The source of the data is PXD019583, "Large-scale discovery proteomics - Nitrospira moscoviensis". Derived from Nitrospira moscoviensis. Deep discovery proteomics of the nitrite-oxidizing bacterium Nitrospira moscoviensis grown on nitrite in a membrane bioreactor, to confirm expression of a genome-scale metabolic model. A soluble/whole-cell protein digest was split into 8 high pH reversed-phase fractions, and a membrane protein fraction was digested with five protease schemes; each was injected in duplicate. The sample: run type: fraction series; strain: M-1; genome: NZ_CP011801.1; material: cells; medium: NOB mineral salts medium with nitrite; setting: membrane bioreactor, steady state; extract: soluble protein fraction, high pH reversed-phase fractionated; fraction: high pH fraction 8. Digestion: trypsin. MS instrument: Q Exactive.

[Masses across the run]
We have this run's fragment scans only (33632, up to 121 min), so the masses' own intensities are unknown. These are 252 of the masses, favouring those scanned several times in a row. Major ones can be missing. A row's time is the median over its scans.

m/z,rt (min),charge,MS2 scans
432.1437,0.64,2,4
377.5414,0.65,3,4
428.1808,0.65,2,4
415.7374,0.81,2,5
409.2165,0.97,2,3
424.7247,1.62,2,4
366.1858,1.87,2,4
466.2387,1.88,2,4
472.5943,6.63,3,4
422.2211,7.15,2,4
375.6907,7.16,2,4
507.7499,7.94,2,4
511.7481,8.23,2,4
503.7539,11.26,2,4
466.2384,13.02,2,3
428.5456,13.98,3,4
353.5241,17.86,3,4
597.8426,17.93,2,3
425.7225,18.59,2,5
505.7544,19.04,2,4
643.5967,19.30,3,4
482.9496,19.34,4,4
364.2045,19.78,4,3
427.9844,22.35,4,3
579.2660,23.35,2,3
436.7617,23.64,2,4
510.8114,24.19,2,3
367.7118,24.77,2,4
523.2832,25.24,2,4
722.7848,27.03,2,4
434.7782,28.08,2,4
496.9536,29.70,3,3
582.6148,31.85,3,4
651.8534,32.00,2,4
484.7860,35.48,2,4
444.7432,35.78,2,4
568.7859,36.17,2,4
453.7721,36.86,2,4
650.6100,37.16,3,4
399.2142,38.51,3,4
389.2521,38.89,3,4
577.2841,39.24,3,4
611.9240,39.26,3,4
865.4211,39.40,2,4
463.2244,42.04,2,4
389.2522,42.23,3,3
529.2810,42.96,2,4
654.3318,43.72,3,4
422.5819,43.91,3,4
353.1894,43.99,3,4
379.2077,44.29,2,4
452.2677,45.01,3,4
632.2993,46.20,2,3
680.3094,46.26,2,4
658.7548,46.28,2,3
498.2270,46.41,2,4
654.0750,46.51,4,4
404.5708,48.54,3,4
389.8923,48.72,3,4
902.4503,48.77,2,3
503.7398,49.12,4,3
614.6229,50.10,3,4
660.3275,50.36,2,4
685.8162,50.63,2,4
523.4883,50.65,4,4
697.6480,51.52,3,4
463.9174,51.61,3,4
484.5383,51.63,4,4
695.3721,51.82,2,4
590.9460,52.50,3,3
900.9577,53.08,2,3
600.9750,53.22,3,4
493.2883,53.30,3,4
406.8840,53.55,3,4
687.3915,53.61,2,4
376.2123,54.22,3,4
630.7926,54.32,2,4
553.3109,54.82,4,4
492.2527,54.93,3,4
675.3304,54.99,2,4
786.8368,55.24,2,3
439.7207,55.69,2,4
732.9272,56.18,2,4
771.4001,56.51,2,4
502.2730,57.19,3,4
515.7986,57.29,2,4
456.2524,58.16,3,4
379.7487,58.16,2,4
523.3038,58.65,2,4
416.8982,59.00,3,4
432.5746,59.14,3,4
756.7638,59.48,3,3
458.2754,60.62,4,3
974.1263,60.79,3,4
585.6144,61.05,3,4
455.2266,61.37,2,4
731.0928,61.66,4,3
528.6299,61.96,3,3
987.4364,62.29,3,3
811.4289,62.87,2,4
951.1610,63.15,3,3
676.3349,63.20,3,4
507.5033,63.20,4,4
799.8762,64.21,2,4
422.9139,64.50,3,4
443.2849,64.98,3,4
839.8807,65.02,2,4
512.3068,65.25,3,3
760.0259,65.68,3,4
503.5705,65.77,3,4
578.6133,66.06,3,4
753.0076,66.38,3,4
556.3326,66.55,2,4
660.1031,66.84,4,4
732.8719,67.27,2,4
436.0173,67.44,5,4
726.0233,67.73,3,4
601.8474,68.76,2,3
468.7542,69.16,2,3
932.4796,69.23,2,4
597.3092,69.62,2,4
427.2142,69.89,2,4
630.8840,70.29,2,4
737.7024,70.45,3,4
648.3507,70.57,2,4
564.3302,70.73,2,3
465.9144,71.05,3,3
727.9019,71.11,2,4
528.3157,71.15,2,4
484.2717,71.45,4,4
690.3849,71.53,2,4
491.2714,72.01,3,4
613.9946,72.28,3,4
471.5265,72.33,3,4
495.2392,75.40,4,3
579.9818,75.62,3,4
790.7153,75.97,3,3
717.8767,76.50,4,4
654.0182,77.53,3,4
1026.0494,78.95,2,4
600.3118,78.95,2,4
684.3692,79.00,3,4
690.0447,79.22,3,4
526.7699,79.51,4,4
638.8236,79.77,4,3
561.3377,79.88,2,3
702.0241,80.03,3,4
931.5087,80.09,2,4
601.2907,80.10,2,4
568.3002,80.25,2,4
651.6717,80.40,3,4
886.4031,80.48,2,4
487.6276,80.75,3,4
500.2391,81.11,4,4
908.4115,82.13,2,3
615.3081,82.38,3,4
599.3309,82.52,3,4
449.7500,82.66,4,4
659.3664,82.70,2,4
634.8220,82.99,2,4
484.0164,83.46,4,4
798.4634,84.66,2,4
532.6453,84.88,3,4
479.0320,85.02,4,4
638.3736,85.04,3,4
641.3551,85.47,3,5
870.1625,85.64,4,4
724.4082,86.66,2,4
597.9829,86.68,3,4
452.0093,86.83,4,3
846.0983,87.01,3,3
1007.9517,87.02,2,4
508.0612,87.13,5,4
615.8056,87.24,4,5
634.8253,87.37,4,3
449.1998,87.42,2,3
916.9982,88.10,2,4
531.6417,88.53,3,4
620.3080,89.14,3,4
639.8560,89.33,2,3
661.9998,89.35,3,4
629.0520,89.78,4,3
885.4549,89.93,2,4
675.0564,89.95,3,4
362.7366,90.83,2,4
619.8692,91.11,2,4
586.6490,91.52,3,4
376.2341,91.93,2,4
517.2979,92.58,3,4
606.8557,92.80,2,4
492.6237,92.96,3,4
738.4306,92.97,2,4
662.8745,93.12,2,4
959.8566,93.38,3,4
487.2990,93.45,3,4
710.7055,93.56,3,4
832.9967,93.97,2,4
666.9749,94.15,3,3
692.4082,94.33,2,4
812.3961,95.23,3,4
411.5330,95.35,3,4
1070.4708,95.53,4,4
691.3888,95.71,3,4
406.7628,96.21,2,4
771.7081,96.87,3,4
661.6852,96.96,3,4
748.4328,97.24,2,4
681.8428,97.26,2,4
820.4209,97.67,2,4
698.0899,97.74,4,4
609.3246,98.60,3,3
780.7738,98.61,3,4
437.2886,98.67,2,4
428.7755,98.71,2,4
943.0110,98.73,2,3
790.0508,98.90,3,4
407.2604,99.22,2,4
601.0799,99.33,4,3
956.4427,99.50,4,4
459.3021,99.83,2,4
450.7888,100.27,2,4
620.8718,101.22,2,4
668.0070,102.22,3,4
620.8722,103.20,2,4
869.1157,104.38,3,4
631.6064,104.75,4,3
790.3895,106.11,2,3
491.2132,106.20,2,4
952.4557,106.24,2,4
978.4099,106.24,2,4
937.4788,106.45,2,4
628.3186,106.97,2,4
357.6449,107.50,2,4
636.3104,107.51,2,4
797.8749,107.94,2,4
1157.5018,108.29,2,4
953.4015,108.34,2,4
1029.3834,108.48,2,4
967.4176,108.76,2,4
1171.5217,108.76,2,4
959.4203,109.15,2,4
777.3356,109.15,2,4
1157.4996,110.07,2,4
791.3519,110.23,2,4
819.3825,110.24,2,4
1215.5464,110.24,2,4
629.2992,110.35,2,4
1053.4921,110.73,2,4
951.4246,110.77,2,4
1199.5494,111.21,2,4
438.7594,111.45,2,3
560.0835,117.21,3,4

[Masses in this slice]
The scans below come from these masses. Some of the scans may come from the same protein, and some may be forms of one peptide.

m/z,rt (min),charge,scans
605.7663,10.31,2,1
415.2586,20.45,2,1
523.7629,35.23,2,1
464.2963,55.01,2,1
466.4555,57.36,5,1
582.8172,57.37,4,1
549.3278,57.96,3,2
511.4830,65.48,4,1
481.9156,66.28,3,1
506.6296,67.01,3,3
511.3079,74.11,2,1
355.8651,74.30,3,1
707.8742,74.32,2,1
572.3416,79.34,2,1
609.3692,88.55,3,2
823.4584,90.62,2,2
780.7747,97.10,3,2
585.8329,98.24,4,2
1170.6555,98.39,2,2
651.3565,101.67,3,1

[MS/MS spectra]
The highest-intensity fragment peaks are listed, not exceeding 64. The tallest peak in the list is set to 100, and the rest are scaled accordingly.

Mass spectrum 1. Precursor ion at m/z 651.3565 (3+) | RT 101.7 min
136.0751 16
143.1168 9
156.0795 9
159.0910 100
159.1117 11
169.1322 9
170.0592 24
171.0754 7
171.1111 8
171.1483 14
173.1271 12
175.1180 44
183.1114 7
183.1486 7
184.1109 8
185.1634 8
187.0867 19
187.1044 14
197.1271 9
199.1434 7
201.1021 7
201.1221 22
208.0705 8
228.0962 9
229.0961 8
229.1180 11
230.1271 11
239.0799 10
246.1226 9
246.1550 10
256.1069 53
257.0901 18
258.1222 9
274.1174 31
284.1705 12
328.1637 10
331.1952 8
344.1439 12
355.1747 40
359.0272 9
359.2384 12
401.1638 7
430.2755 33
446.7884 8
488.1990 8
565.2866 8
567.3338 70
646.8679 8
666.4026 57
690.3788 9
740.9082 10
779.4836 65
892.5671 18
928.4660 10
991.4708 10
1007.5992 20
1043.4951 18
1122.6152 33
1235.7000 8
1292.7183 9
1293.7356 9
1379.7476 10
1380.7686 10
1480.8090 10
What each peak is: W immonium = 159.0910; y5+ = 567.3338; y7+ = 779.4836; y6+ = 666.4026; b2-H2O+ = 256.1069; y1+ = 175.1180; b3-H2O+ = 355.1747; y10+ = 1122.6152; y4+ = 430.2755; b2+ = 274.1174; internal-VT = 201.1221; y9+ = 1007.5992; y8+ = 892.5671; internal-VV-CO = 171.1483; y3+ = 359.2384; internal-VT-CO = 173.1271; y5++ = 284.1705; internal-LDD = 344.1439; internal-LD = 229.1180; y14++ = 740.9082; y14+ = 1480.8090; y2+ = 246.1550; y13+ = 1379.7476; internal-GL-CO = 143.1168; a2+ = 246.1226; y13++ = 690.3788; y12+ = 1292.7183; y12++ = 646.8679; internal-GL = 171.1111; y8++ = 446.7884; y11+ = 1235.7000; internal-VT-H2O = 183.1114; internal-GLDD = 401.1638; internal-VV = 199.1434
Proposed sequence: WSVVTSGLDDILVHALAR (99%)
Source protein: Photosynthesis system II assembly factor Ycf48/Hcf136-like domain-containing protein (NITMOv2_1472, A0A0K2GAL8)

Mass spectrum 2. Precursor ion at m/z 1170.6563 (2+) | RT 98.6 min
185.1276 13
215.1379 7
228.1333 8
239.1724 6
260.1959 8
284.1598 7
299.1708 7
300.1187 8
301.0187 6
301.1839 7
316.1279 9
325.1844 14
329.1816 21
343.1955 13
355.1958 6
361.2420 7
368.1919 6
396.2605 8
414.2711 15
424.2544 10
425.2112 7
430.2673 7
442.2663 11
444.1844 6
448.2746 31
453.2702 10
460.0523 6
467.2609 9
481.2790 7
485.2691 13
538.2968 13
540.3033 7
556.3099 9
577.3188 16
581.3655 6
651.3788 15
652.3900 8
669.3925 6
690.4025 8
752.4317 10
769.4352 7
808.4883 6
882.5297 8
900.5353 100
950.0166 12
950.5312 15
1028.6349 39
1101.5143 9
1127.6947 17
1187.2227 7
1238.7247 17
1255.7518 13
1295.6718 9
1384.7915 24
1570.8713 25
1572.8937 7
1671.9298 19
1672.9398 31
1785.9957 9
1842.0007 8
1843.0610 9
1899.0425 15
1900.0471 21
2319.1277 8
What each peak is: y8+ = 900.5353; y9+ = 1028.6349; y14+ M+1 = 1672.9398; y4+ = 448.2746; y13+ = 1570.8713; y12+ = 1384.7915; internal-ATGV = 329.1816; y17+ M+1 = 1900.0471; y14+ = 1671.9298; y10+ = 1127.6947; y11-NH3+ = 1238.7247; y5+ = 577.3188; b8-H2O+ = 651.3788; y17+ = 1899.0425; a5+ = 414.2711; b4-H2O+ = 325.1844; internal-EQVK = 485.2691; y11+ = 1255.7518; b2+ = 185.1276; b7-H2O+ = 538.2968; b4+ = 343.1955; y17++ = 950.0166; b5+ = 442.2663; internal-PLIE = 453.2702; b9-H2O+ = 752.4317; b5-H2O+ = 424.2544; internal-WE = 316.1279; b7+ = 556.3099; b13-NH3+ = 1295.6718; internal-QV = 228.1333; y8-H2O+ = 882.5297; y16+ = 1842.0007; y2+ = 260.1959; y6+ = 690.4025; b6-H2O+ = 481.2790; internal-PLIES = 540.3033; internal-LT = 215.1379; y3+ = 361.2420; b15++ = 769.4352; y4-H2O+ = 430.2673; internal-WEQ = 444.1844; b8+ = 669.3925
Proposed sequence: LATGVGGLTWEQVKPLIESTLK (99%)
Source protein: Appr-1-p processing enzyme family protein (NITMOv2_0033, A0A0K2G7B8)

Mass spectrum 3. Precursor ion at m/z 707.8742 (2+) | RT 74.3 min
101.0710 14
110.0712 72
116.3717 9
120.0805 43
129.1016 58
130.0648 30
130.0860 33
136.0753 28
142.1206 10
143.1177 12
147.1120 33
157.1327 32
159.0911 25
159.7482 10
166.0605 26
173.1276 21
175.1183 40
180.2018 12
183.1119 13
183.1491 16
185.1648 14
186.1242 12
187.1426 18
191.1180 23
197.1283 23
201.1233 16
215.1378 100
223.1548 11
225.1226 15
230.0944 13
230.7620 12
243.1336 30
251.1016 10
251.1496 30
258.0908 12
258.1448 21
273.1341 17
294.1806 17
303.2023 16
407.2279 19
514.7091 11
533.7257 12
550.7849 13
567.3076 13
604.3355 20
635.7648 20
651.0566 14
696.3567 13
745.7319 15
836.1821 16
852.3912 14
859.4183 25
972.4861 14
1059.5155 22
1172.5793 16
What each peak is: a2+ = 215.1378; y1-H2O+ = 129.1016; y1-NH3+ = 130.0860; y1+ = 147.1120; b2+ = 243.1336; Y immonium = 136.0753; y7+ = 859.4183; y9+ = 1059.5155; y3+ = 303.2023; b2-H2O+ = 225.1226; y8+ = 972.4861; y6+ = 696.3567; y5+ = 567.3076
Proposed sequence: EILSLYETYGVK (99%)
Source protein: Uncharacterized protein (NITMOv2_3516, A0A0K2GG38)

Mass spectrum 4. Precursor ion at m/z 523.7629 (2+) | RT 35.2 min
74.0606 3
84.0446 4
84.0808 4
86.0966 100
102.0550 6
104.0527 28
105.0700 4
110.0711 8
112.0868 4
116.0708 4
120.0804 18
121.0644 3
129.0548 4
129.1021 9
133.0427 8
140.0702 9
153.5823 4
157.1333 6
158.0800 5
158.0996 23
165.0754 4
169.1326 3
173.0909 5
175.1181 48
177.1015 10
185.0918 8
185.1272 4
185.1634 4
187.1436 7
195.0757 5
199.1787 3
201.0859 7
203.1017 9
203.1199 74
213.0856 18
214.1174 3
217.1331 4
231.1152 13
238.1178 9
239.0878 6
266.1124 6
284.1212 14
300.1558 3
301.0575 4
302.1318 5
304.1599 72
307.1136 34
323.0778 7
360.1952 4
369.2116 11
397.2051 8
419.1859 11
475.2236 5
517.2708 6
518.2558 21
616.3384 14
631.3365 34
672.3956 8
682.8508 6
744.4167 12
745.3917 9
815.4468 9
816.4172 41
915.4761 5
What each peak is: L/I immonium = 86.0966; a2+ = 203.1199; y1+ = 175.1181; y7+ = 816.4172; M immonium = 104.0527; y5+ = 616.3384; b2+ = 231.1152; internal-AE = 201.0859; y4+ = 517.2708; E immonium = 102.0550; internal-AE-CO = 173.0909; R-NH3 immonium = 112.0868; E-H2O immonium = 84.0446; internal-VN = 214.1174; y5-NH3++ = 300.1558
Proposed sequence: MVAEVNIDR (90%)
Source protein: Pyruvate:ferredoxin oxidoreductase epsilon subunit (porE, A0A0K2G8E5)
Looks chimeric with: ETALLVDER (2+, m/z 523.28): b3+ = 302.1318; y2+ = 304.1599; y3+ = 419.1859; y4+ = 518.2558; y5+ = 631.3365; y6+ = 744.4167

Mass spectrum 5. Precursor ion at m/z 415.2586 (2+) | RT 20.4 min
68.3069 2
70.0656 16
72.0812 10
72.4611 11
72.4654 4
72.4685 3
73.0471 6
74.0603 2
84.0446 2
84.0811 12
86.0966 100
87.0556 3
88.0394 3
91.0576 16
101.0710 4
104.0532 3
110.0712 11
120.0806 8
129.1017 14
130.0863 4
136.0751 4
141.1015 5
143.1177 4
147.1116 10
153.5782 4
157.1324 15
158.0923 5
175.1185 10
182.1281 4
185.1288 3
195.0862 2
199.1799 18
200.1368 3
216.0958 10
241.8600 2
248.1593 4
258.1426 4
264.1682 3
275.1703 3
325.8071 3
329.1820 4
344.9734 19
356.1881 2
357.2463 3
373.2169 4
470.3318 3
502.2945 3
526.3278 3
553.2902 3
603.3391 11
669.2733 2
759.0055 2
What each peak is: L/I immonium = 86.0966; a2+ = 199.1799; y1-H2O+ = 129.1017; K-NH3 immonium = 84.0811; y5+ = 603.3391; y1+ = 147.1116; Q immonium = 101.0710; internal-LTN = 329.1820; y1-NH3+ = 130.0863; y2-NH3+ = 258.1426; y2+ = 275.1703; N immonium = 87.0556; y4+ = 502.2945; T immonium = 74.0603; Q-NH3 immonium = 84.0446
Proposed sequence: ILTNIQK (90%)
Source protein: Uncharacterized protein (NITMOv2_3516, A0A0K2GG38)

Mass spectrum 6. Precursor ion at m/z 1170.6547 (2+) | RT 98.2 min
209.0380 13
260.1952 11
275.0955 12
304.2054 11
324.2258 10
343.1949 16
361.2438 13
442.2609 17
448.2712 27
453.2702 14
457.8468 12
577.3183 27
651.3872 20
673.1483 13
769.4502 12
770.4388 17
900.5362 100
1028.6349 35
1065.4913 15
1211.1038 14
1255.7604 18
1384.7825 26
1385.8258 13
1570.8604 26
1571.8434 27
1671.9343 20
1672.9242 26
The same precursor as scan 2 and at about the same time. Shared peaks include scan 2's y4+, y5+, y8+, y9+, y11+, y12+, y13+ and y14+.
What each peak is: y8+ = 900.5362; y9+ = 1028.6349; y4+ = 448.2712; y5+ = 577.3183; y14+ M+1 = 1672.9242; y12+ = 1384.7825; y13+ = 1570.8604; y14+ = 1671.9343; b8-H2O+ = 651.3872; y11+ = 1255.7604; b9+ = 770.4388; b5+ = 442.2609; b4+ = 343.1949; internal-PLIE = 453.2702; y3+ = 361.2438; y2+ = 260.1952; internal-PLI = 324.2258
Proposed sequence: LATGVGGLTWEQVKPLIESTLK (99%)
Source protein: Appr-1-p processing enzyme family protein (NITMOv2_0033, A0A0K2G7B8)

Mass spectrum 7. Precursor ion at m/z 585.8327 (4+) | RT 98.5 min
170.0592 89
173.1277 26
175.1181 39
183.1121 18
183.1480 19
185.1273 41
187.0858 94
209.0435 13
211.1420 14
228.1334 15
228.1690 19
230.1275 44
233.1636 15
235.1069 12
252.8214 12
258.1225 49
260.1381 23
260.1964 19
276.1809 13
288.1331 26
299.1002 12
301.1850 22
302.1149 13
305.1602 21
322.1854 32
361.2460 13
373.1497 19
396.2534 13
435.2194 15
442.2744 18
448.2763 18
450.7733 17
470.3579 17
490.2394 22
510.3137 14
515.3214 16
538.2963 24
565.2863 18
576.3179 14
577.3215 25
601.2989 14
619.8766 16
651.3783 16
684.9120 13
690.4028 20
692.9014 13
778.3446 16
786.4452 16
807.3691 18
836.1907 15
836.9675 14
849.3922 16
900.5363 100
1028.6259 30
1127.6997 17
The same neutral mass as scan 2, at another charge and at about the same time. The peaks in common include that scan's y2+, y3+, y4+, y5+, y6+, y8+, y9+ and y10+.
What each peak is: y8+ = 900.5363; b2+ = 185.1273; y9+ = 1028.6259; y5+ = 577.3215; b7-H2O+ = 538.2963; y6+ = 690.4028; y2+ = 260.1964; y4+ = 448.2763; b5+ = 442.2744; y10+ = 1127.6997; y8++ = 450.7733; b8-H2O+ = 651.3783; y11-NH3++ = 619.8766; y7-NH3+ = 786.4452; internal-GGL = 228.1334; y12++ = 692.9014; y3+ = 361.2460
Proposed sequence: LATGVGGLTWEQVKPLIESTLK (99%)
Source protein: Appr-1-p processing enzyme family protein (NITMOv2_0033, A0A0K2G7B8)

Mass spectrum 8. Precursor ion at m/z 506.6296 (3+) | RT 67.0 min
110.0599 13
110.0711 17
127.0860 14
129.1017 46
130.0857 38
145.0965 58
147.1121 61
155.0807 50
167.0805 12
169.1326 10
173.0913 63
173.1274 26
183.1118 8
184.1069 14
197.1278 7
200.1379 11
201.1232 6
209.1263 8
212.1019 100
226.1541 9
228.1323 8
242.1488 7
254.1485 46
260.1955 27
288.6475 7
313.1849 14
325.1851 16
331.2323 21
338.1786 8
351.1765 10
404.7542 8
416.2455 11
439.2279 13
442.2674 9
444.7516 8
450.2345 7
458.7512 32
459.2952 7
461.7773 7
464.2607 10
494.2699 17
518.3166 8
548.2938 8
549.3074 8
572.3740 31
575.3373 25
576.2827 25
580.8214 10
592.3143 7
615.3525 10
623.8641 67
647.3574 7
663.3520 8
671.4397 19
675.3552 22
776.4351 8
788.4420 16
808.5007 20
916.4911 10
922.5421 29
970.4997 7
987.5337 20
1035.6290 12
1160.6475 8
What each peak is: internal-PN = 212.1019; y11++ = 623.8641; b2+ = 173.0913; y1+ = 147.1121; a2+ = 145.0965; b2-H2O+ = 155.0807; b3-H2O+ = 254.1485; y1-H2O+ = 129.1017; y1-NH3+ = 130.0857; y5+ = 572.3740; y8+ = 922.5421; y2+ = 260.1955; internal-TV-CO = 173.1274; y10++ = 575.3373; internal-PNINH = 576.2827; internal-PNINHV = 675.3552; y3+ = 331.2323; y7+ = 808.5007; y6+ = 671.4397; H immonium = 110.0711; internal-PNI = 325.1851; internal-PN-CO = 184.1069; internal-LQA = 313.1849; internal-PNIN = 439.2279; y9+ = 1035.6290; internal-NI-CO = 200.1379; y11+++ = 416.2455; y11-NH3++ = 615.3525; internal-INHV = 464.2607; internal-VP-CO = 169.1326; internal-NHV = 351.1765; y4-NH3+ = 442.2674; internal-NI = 228.1323; y9++ = 518.3166; y7++ = 404.7542; internal-TV-H2O = 183.1118; y8++ = 461.7773; internal-LQ = 242.1488; internal-VP = 197.1278; y4+ = 459.2952; internal-TV = 201.1232
Proposed sequence: ATVPNINHVLQALK (99%)
Source protein: Appr-1-p processing enzyme family protein (NITMOv2_0033, A0A0K2G7B8)

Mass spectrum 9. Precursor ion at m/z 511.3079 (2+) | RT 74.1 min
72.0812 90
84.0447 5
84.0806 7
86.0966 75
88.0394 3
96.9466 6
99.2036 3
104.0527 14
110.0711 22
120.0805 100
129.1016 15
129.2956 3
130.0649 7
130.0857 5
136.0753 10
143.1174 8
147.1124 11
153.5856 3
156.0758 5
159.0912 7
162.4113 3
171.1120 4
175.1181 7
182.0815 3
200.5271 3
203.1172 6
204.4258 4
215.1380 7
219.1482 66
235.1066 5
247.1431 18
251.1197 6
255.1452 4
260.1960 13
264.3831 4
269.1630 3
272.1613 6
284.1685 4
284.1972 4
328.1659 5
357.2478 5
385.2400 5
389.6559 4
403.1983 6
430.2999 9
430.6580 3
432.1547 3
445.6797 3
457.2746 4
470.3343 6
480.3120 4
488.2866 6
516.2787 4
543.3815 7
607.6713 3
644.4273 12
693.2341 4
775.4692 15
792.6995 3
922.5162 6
What each peak is: F immonium = 120.0805; V immonium = 72.0812; L/I immonium = 86.0966; a2+ = 219.1482; b2+ = 247.1431; y1-H2O+ = 129.1016; y7+ = 775.4692; M immonium = 104.0527; y2+ = 260.1960; y6+ = 644.4273; y1+ = 147.1124; y4+ = 430.2999; internal-LG-CO = 143.1174; K-NH3 immonium = 84.0806; internal-TL = 215.1380; y5+ = 543.3815; internal-MTLG = 403.1983; internal-TLG = 272.1613; internal-TLGI = 385.2400; y1-NH3+ = 130.0857; internal-LGI = 284.1972; internal-LG = 171.1120
Proposed sequence: VFMTLGILK (99%)
Source protein: Uncharacterized protein (NITMOv2_3516, A0A0K2GG38)

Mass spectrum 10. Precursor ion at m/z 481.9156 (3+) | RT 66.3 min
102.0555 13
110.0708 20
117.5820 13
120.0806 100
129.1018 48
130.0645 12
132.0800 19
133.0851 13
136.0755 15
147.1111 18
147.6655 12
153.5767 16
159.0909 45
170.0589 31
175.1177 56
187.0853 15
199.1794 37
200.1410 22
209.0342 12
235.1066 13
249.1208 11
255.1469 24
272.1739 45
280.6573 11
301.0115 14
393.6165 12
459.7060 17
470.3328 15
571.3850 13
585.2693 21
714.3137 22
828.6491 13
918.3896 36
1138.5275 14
What each peak is: F immonium = 120.0806; y1+ = 175.1177; a2+ = 272.1739; W immonium = 159.0909; y8+ = 918.3896; y6+ = 714.3137; y5+ = 585.2693; H immonium = 110.0708; y8++ = 459.7060; E immonium = 102.0555
Proposed sequence: WILIGFESGHER (90%)
Source protein: Uncharacterized protein (NITMOv2_3516, A0A0K2GG38)

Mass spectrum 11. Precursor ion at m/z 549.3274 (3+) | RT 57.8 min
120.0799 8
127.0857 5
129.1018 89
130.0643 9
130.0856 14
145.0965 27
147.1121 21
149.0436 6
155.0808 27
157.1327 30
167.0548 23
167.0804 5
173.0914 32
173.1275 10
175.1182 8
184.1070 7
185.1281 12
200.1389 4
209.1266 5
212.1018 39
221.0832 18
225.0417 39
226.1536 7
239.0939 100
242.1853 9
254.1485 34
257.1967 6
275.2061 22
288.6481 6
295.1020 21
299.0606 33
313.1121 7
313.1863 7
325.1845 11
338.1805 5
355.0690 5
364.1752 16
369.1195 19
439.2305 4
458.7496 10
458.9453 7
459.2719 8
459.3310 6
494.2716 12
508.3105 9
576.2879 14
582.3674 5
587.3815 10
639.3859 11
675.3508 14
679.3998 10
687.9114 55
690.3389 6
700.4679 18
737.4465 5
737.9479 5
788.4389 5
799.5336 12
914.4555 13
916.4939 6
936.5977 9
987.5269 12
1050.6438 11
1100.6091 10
Compared with scan 8, this peptide measures about 128.09 Da heavier. Recurring here: scan 8's b2+ and y1+. Moved by the same mass: that scan's y3+ to 459.3310 (y4+ here), y4+ to 587.3815 (y5+ here), y5+ to 700.4679 (y6+ here), y6+ to 799.5336 (y7+ here), y7+ to 936.5977 (y8+ here).
What each peak is: y1-H2O+ = 129.1018; y12++ = 687.9114; b3-H2O+ = 254.1485; b2+ = 173.0914; a2+ = 145.0965; b2-H2O+ = 155.0808; y2+ = 275.2061; y1+ = 147.1121; y6+ = 700.4679; y1-NH3+ = 130.0856; internal-PNINHV = 675.3508; internal-PNINH = 576.2879; y7+ = 799.5336; y11++ = 639.3859; internal-PNI = 325.1845; y9+ = 1050.6438; y12-NH3++ = 679.3998; y5+ = 587.3815; y8+ = 936.5977; internal-LQA = 313.1863; y12+++ = 458.9453; y4+ = 459.3310; y2-H2O+ = 257.1967; y13++ M+1 = 737.9479; y13++ = 737.4465; y10++ = 582.3674; internal-PNIN = 439.2305
Proposed sequence: ATVPNINHVLQALKK (99%)
Source protein: Appr-1-p processing enzyme family protein (NITMOv2_0033, A0A0K2G7B8)

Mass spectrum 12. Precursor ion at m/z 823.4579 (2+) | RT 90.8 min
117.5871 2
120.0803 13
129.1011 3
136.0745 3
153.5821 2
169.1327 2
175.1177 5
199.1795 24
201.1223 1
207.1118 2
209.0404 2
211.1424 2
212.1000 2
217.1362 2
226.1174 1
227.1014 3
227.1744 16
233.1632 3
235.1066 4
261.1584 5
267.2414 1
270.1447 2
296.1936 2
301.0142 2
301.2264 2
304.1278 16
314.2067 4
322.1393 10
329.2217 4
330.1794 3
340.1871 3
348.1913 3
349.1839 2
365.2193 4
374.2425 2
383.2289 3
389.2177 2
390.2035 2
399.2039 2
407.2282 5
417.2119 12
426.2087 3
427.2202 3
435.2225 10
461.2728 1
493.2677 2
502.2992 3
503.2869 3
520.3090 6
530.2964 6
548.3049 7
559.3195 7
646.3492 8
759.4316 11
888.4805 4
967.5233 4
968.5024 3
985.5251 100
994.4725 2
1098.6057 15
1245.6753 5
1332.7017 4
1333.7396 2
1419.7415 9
What each peak is: y9+ = 985.5251; a2+ = 199.1795; internal-SSF-H2O = 304.1278; b2+ = 227.1744; y10+ = 1098.6057; F immonium = 120.0803; y7+ = 759.4316; internal-SSF = 322.1393; internal-ISSF = 435.2225; y13+ = 1419.7415; y6+ = 646.3492; y5+ = 559.3195; b5+ = 548.3049; b5-H2O+ = 530.2964; a5+ = 520.3090; y1+ = 175.1177; y11+ = 1245.6753; internal-FL = 261.1584; y8+ = 888.4805; y9-H2O+ = 967.5233; internal-SF = 235.1066; y12+ = 1332.7017; b3+ = 314.2067; b4-H2O+ = 383.2289; internal-SFL-H2O = 330.1794; internal-FL-CO = 233.1632; internal-PE = 227.1014; y9-NH3+ = 968.5024; internal-SFL = 348.1913; internal-LPE = 340.1871; internal-PELS = 427.2202; internal-LP = 211.1424; y9++ = 493.2677; y3+ = 349.1839; internal-SF-CO = 207.1118; b3-H2O+ = 296.1936; internal-IS = 201.1223
Proposed sequence: LISSFLPELSPISSR (99%)
Source protein: Putative 2-deoxycytidine 5-triphosphate deaminase (NITMOv2_4080, A0A0K2GHY9)

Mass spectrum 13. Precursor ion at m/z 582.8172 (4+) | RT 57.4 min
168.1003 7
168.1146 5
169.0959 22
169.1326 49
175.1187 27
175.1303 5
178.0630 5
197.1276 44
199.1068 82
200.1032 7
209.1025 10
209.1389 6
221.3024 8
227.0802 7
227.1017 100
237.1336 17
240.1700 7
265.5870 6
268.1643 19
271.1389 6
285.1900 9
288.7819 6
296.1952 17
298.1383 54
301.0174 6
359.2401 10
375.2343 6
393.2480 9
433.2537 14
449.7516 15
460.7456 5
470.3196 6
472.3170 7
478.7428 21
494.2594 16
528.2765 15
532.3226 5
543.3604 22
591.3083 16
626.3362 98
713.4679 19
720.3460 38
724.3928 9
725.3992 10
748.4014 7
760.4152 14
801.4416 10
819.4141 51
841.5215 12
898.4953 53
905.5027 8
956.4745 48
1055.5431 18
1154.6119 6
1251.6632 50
What each peak is: y1+ = 175.1187; y5+ = 543.3604; y7+ = 713.4679; y8+ = 841.5215; y3+ = 359.2401; b3+ = 200.1032; y4+ = 472.3170; b9+ = 748.4014
Proposed sequence: AGAIAHGVAPHDDFKQGLALALR (90%)
Source protein: Appr-1-p processing enzyme family protein (NITMOv2_0033, A0A0K2G7B8)

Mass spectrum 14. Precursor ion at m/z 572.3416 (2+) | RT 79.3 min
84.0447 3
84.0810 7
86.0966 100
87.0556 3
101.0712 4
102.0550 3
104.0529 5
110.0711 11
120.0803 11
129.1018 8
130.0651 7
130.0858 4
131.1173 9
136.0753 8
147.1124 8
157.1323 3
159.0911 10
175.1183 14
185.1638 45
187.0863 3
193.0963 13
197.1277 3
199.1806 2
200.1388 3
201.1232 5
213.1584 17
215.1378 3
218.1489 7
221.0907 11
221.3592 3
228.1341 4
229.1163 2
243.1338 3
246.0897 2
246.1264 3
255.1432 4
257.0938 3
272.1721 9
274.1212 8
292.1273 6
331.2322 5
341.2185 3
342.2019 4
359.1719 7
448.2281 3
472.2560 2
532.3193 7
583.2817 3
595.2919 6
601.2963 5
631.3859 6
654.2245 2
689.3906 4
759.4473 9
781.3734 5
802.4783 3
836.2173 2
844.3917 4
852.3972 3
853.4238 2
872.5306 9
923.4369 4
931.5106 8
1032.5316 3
What each peak is: L/I immonium = 86.0966; a2+ = 185.1638; b2+ = 213.1584; y1-H2O+ = 129.1018; y1+ = 147.1124; y8+ = 931.5106; K-NH3 immonium = 84.0810; internal-LMN = 359.1719; y2+ = 218.1489; y3+ = 331.2322; y2-NH3+ = 201.1232; M immonium = 104.0529; y6+ = 689.3906; b3+ = 342.2019; y1-NH3+ = 130.0858; internal-NL = 228.1341; E immonium = 102.0550; E-H2O immonium = 84.0447; y7+ = 802.4783; internal-EL-CO = 215.1378; y2-H2O+ = 200.1388; internal-EL = 243.1338; N immonium = 87.0556; internal-NLI = 341.2185; internal-LMNL = 472.2560; internal-MN = 246.0897; internal-VE = 229.1163
Proposed sequence: LVELMNLIAK (99%)
Source protein: Uncharacterized protein (NITMOv2_3516, A0A0K2GG38)

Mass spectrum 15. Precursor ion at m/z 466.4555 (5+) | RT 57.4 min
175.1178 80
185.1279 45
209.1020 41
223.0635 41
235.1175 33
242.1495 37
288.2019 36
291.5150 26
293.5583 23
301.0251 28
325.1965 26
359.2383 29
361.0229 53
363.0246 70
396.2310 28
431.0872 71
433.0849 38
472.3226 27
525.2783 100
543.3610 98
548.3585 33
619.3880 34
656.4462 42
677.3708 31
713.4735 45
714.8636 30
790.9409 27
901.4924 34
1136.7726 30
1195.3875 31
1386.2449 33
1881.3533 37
Same neutral mass as scan 13, at another charge and at about the same time. Shared peaks include scan 13's y1+, y3+, y4+, y5+ and y7+.
What each peak is: y5+ = 543.3610; y1+ = 175.1178; y7+ = 713.4735; y6+ = 656.4462; internal-GAI = 242.1495; y2+ = 288.2019; b8+ = 677.3708; y3+ = 359.2383; y4+ = 472.3226; y14++ = 790.9409
Proposed sequence: AGAIAHGVAPHDDFKQGLALALR (90%)
Source protein: Appr-1-p processing enzyme family protein (NITMOv2_0033, A0A0K2G7B8)

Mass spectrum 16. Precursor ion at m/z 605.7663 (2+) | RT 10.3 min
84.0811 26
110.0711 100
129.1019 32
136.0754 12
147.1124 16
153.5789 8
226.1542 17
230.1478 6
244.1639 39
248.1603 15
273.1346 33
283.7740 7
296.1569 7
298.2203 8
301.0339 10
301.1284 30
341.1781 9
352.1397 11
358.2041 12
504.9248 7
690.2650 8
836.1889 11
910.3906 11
What each peak is: H immonium = 110.0711; y2+ = 244.1639; a2+ = 273.1346; y1-H2O+ = 129.1019; b2+ = 301.1284; K-NH3 immonium = 84.0811; y2-H2O+ = 226.1542; y1+ = 147.1124; y3+ = 358.2041; Y immonium = 136.0754; y7+ = 910.3906; y3-NH3+ = 341.1781; b5+ = 690.2650
Proposed sequence: HYC[+57.0215]QTYNPK (99%)
Source protein: Appr-1-p processing enzyme family protein (NITMOv2_0033, A0A0K2G7B8)

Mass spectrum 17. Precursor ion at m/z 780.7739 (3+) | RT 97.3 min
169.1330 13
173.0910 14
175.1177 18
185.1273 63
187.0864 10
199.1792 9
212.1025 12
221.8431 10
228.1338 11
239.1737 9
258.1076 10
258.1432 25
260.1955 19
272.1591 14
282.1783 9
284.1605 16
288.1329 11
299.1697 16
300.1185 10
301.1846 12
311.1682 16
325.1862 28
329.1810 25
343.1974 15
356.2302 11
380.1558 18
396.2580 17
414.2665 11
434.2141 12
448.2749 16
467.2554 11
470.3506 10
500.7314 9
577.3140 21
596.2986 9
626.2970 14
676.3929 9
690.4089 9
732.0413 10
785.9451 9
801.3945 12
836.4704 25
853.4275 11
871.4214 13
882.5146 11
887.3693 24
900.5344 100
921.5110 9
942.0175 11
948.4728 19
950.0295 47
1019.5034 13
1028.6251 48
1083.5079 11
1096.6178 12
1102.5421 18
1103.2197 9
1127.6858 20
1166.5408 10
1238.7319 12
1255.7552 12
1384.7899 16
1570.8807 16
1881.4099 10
Same neutral mass as scan 7, at another charge. The peaks in common include that scan's b2+, y2+, y4+, y5+, y6+, y8+, y9+ and y10+.
What each peak is: y8+ = 900.5344; b2+ = 185.1273; y9+ = 1028.6251; y17++ = 950.0295; b4-H2O+ = 325.1862; internal-TGV = 258.1432; internal-ATGV = 329.1810; y14++ = 836.4704; y5+ = 577.3140; y10+ = 1127.6858; y2+ = 260.1955; y12+ = 1384.7899; y13+ = 1570.8807; y4+ = 448.2749; b4+ = 343.1974; internal-GLT = 272.1591; internal-AT = 173.0910; y11+ = 1255.7552; y11-NH3+ = 1238.7319; internal-TW = 288.1329; internal-QVK = 356.2302; b17++ = 882.5146; internal-QV = 228.1338; internal-EQ = 258.1076; y6+ = 690.4089; y13++ = 785.9451; y16++ = 921.5110
Proposed sequence: LATGVGGLTWEQVKPLIESTLK (99%)
Source protein: Appr-1-p processing enzyme family protein (NITMOv2_0033, A0A0K2G7B8)

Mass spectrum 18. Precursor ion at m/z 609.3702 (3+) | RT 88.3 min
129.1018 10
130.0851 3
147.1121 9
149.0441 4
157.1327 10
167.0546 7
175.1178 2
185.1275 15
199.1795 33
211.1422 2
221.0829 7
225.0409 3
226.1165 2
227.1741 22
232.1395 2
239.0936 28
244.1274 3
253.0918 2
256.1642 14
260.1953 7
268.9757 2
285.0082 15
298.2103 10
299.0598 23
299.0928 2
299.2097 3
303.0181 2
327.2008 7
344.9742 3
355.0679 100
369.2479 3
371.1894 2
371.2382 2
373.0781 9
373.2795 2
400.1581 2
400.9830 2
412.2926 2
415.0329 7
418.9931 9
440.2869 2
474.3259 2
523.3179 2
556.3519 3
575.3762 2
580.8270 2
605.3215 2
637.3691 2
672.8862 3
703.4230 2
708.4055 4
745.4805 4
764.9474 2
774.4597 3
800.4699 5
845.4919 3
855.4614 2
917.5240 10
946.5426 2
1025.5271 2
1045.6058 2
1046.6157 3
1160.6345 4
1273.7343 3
What each peak is: a2+ = 199.1795; b2+ = 227.1741; internal-ALA = 256.1642; y1-H2O+ = 129.1018; b3+ = 298.2103; y9+ = 917.5240; y1+ = 147.1121; internal-ALAA = 327.2008; y2+ = 260.1953; y16++ = 800.4699; y14++ = 708.4055; y7+ = 745.4805; internal-LALA = 369.2479; y1-NH3+ = 130.0851; y12+ = 1273.7343; y13++ = 672.8862; y12++ = 637.3691; y11++ = 580.8270; internal-AALD = 371.1894; y10++ = 523.3179; y15++ = 764.9474; y3+ = 373.2795; y5+ = 575.3762; y4+ = 474.3259
Proposed sequence: ILALAALDKGDGLTTLLK (99%)
Source protein: Response regulatory domain-containing protein (NITMOv2_1168, A0A0K2G9R1)

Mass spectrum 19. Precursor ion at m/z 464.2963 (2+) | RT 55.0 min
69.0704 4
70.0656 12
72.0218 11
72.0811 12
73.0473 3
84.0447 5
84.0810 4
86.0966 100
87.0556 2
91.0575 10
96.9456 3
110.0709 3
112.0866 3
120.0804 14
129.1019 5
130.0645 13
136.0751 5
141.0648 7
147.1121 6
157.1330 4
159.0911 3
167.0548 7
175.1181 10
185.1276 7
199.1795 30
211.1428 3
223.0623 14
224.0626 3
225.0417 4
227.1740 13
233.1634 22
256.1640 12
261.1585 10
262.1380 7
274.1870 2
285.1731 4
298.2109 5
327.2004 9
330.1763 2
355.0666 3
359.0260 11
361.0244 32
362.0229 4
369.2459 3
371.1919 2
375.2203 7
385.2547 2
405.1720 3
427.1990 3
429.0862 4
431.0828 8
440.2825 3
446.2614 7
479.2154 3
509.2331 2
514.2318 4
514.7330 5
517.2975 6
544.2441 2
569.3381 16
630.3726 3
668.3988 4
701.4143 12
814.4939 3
Against scan 18, the neutral mass is about 898.51 Da lighter. Recurring here: that scan's b2+, b3+ and y1+. Moved by the same mass: that scan's y12+ to 375.2203 (y3+ here).
What each peak is: L/I immonium = 86.0966; a2+ = 199.1795; b2+ = 227.1740; y7+ = 701.4143; internal-ALA = 256.1640; internal-ALAA = 327.2004; y4+ = 446.2614; y3+ = 375.2203; y2+ = 262.1380; y5+ = 517.2975; y1+ = 147.1121; y1-H2O+ = 129.1019; b3+ = 298.2109; K-NH3 immonium = 84.0810; y6+ = 630.3726; y8+ = 814.4939; internal-LALA = 369.2459; internal-AALD = 371.1919
Proposed sequence: ILALAALDK (99%)
Source protein: Response regulatory domain-containing protein (NITMOv2_1168, A0A0K2G9R1)

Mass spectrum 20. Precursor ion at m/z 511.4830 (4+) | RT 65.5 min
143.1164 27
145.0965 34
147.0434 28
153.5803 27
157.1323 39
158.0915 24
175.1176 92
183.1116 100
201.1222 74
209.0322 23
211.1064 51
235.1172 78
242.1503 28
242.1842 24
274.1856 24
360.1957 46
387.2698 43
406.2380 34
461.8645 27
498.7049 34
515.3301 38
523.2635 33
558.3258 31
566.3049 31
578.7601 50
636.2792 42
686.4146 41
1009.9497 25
What each peak is: nothing assigned
Proposed sequence: no reliable match

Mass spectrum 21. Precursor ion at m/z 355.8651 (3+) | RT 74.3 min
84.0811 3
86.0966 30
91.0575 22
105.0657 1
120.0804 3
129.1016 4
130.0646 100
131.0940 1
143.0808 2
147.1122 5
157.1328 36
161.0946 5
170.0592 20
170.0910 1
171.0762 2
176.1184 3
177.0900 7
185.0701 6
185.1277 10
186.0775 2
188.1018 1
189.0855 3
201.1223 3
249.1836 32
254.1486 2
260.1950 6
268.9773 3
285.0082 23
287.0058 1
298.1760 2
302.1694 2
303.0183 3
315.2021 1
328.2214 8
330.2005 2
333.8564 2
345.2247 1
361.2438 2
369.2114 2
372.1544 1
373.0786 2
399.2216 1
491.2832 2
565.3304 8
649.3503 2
What each peak is: nothing assigned
Proposed sequence: not identified

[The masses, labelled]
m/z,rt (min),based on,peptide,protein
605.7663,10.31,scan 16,HYC[+57.0215]QTYNPK,Appr-1-p processing enzyme family protein (A0A0K2G7B8)
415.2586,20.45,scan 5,ILTNIQK,Uncharacterized protein (A0A0K2GG38)
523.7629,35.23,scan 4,MVAEVNIDR,porE
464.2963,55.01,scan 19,ILALAALDK,Response regulatory domain-containing protein (A0A0K2G9R1)
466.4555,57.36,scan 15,AGAIAHGVAPHDDFKQGLALALR,Appr-1-p processing enzyme family protein (A0A0K2G7B8)
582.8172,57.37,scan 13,AGAIAHGVAPHDDFKQGLALALR,Appr-1-p processing enzyme family protein (A0A0K2G7B8)
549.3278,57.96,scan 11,ATVPNINHVLQALKK,Appr-1-p processing enzyme family protein (A0A0K2G7B8)
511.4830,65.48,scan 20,unassigned,-
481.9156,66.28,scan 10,WILIGFESGHER,Uncharacterized protein (A0A0K2GG38)
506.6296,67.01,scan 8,ATVPNINHVLQALK,Appr-1-p processing enzyme family protein (A0A0K2G7B8)
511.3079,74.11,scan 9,VFMTLGILK,Uncharacterized protein (A0A0K2GG38)
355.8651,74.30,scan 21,unassigned,-
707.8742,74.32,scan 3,EILSLYETYGVK,Uncharacterized protein (A0A0K2GG38)
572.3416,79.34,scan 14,LVELMNLIAK,Uncharacterized protein (A0A0K2GG38)
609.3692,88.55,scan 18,ILALAALDKGDGLTTLLK,Response regulatory domain-containing protein (A0A0K2G9R1)
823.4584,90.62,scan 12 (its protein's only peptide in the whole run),LISSFLPELSPISSR,Putative 2-deoxycytidine 5-triphosphate deaminase (A0A0K2GHY9) (rests on one peptide)
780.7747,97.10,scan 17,LATGVGGLTWEQVKPLIESTLK,Appr-1-p processing enzyme family protein (A0A0K2G7B8)
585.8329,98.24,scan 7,LATGVGGLTWEQVKPLIESTLK,Appr-1-p processing enzyme family protein (A0A0K2G7B8)
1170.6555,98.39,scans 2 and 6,LATGVGGLTWEQVKPLIESTLK,Appr-1-p processing enzyme family protein (A0A0K2G7B8)
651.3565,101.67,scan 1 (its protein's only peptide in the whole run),WSVVTSGLDDILVHALAR,Photosynthesis system II assembly factor Ycf48/Hcf136-like domain-containing protein (A0A0K2GAL8) (rests on one peptide)

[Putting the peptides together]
- Scans 2, 6, 7, 8, 11, 13, 15, 16 and 17: 5 peptides of Appr-1-p processing enzyme family protein (NITMOv2_0033, A0A0K2G7B8). These scans cover residues 14-36, 48-56, 90-104 and 119-140 of its 161 residues.
- Scans 3, 5, 9, 10 and 14: 5 peptides of Uncharacterized protein (NITMOv2_3516, A0A0K2GG38). These scans cover residues 20-28, 235-246, 261-270 and 305-323 of its 501 residues.
- Scans 18 and 19: 2 peptides of Response regulatory domain-containing protein (NITMOv2_1168, A0A0K2G9R1). These scans cover residues 76-93 of its 127 residues.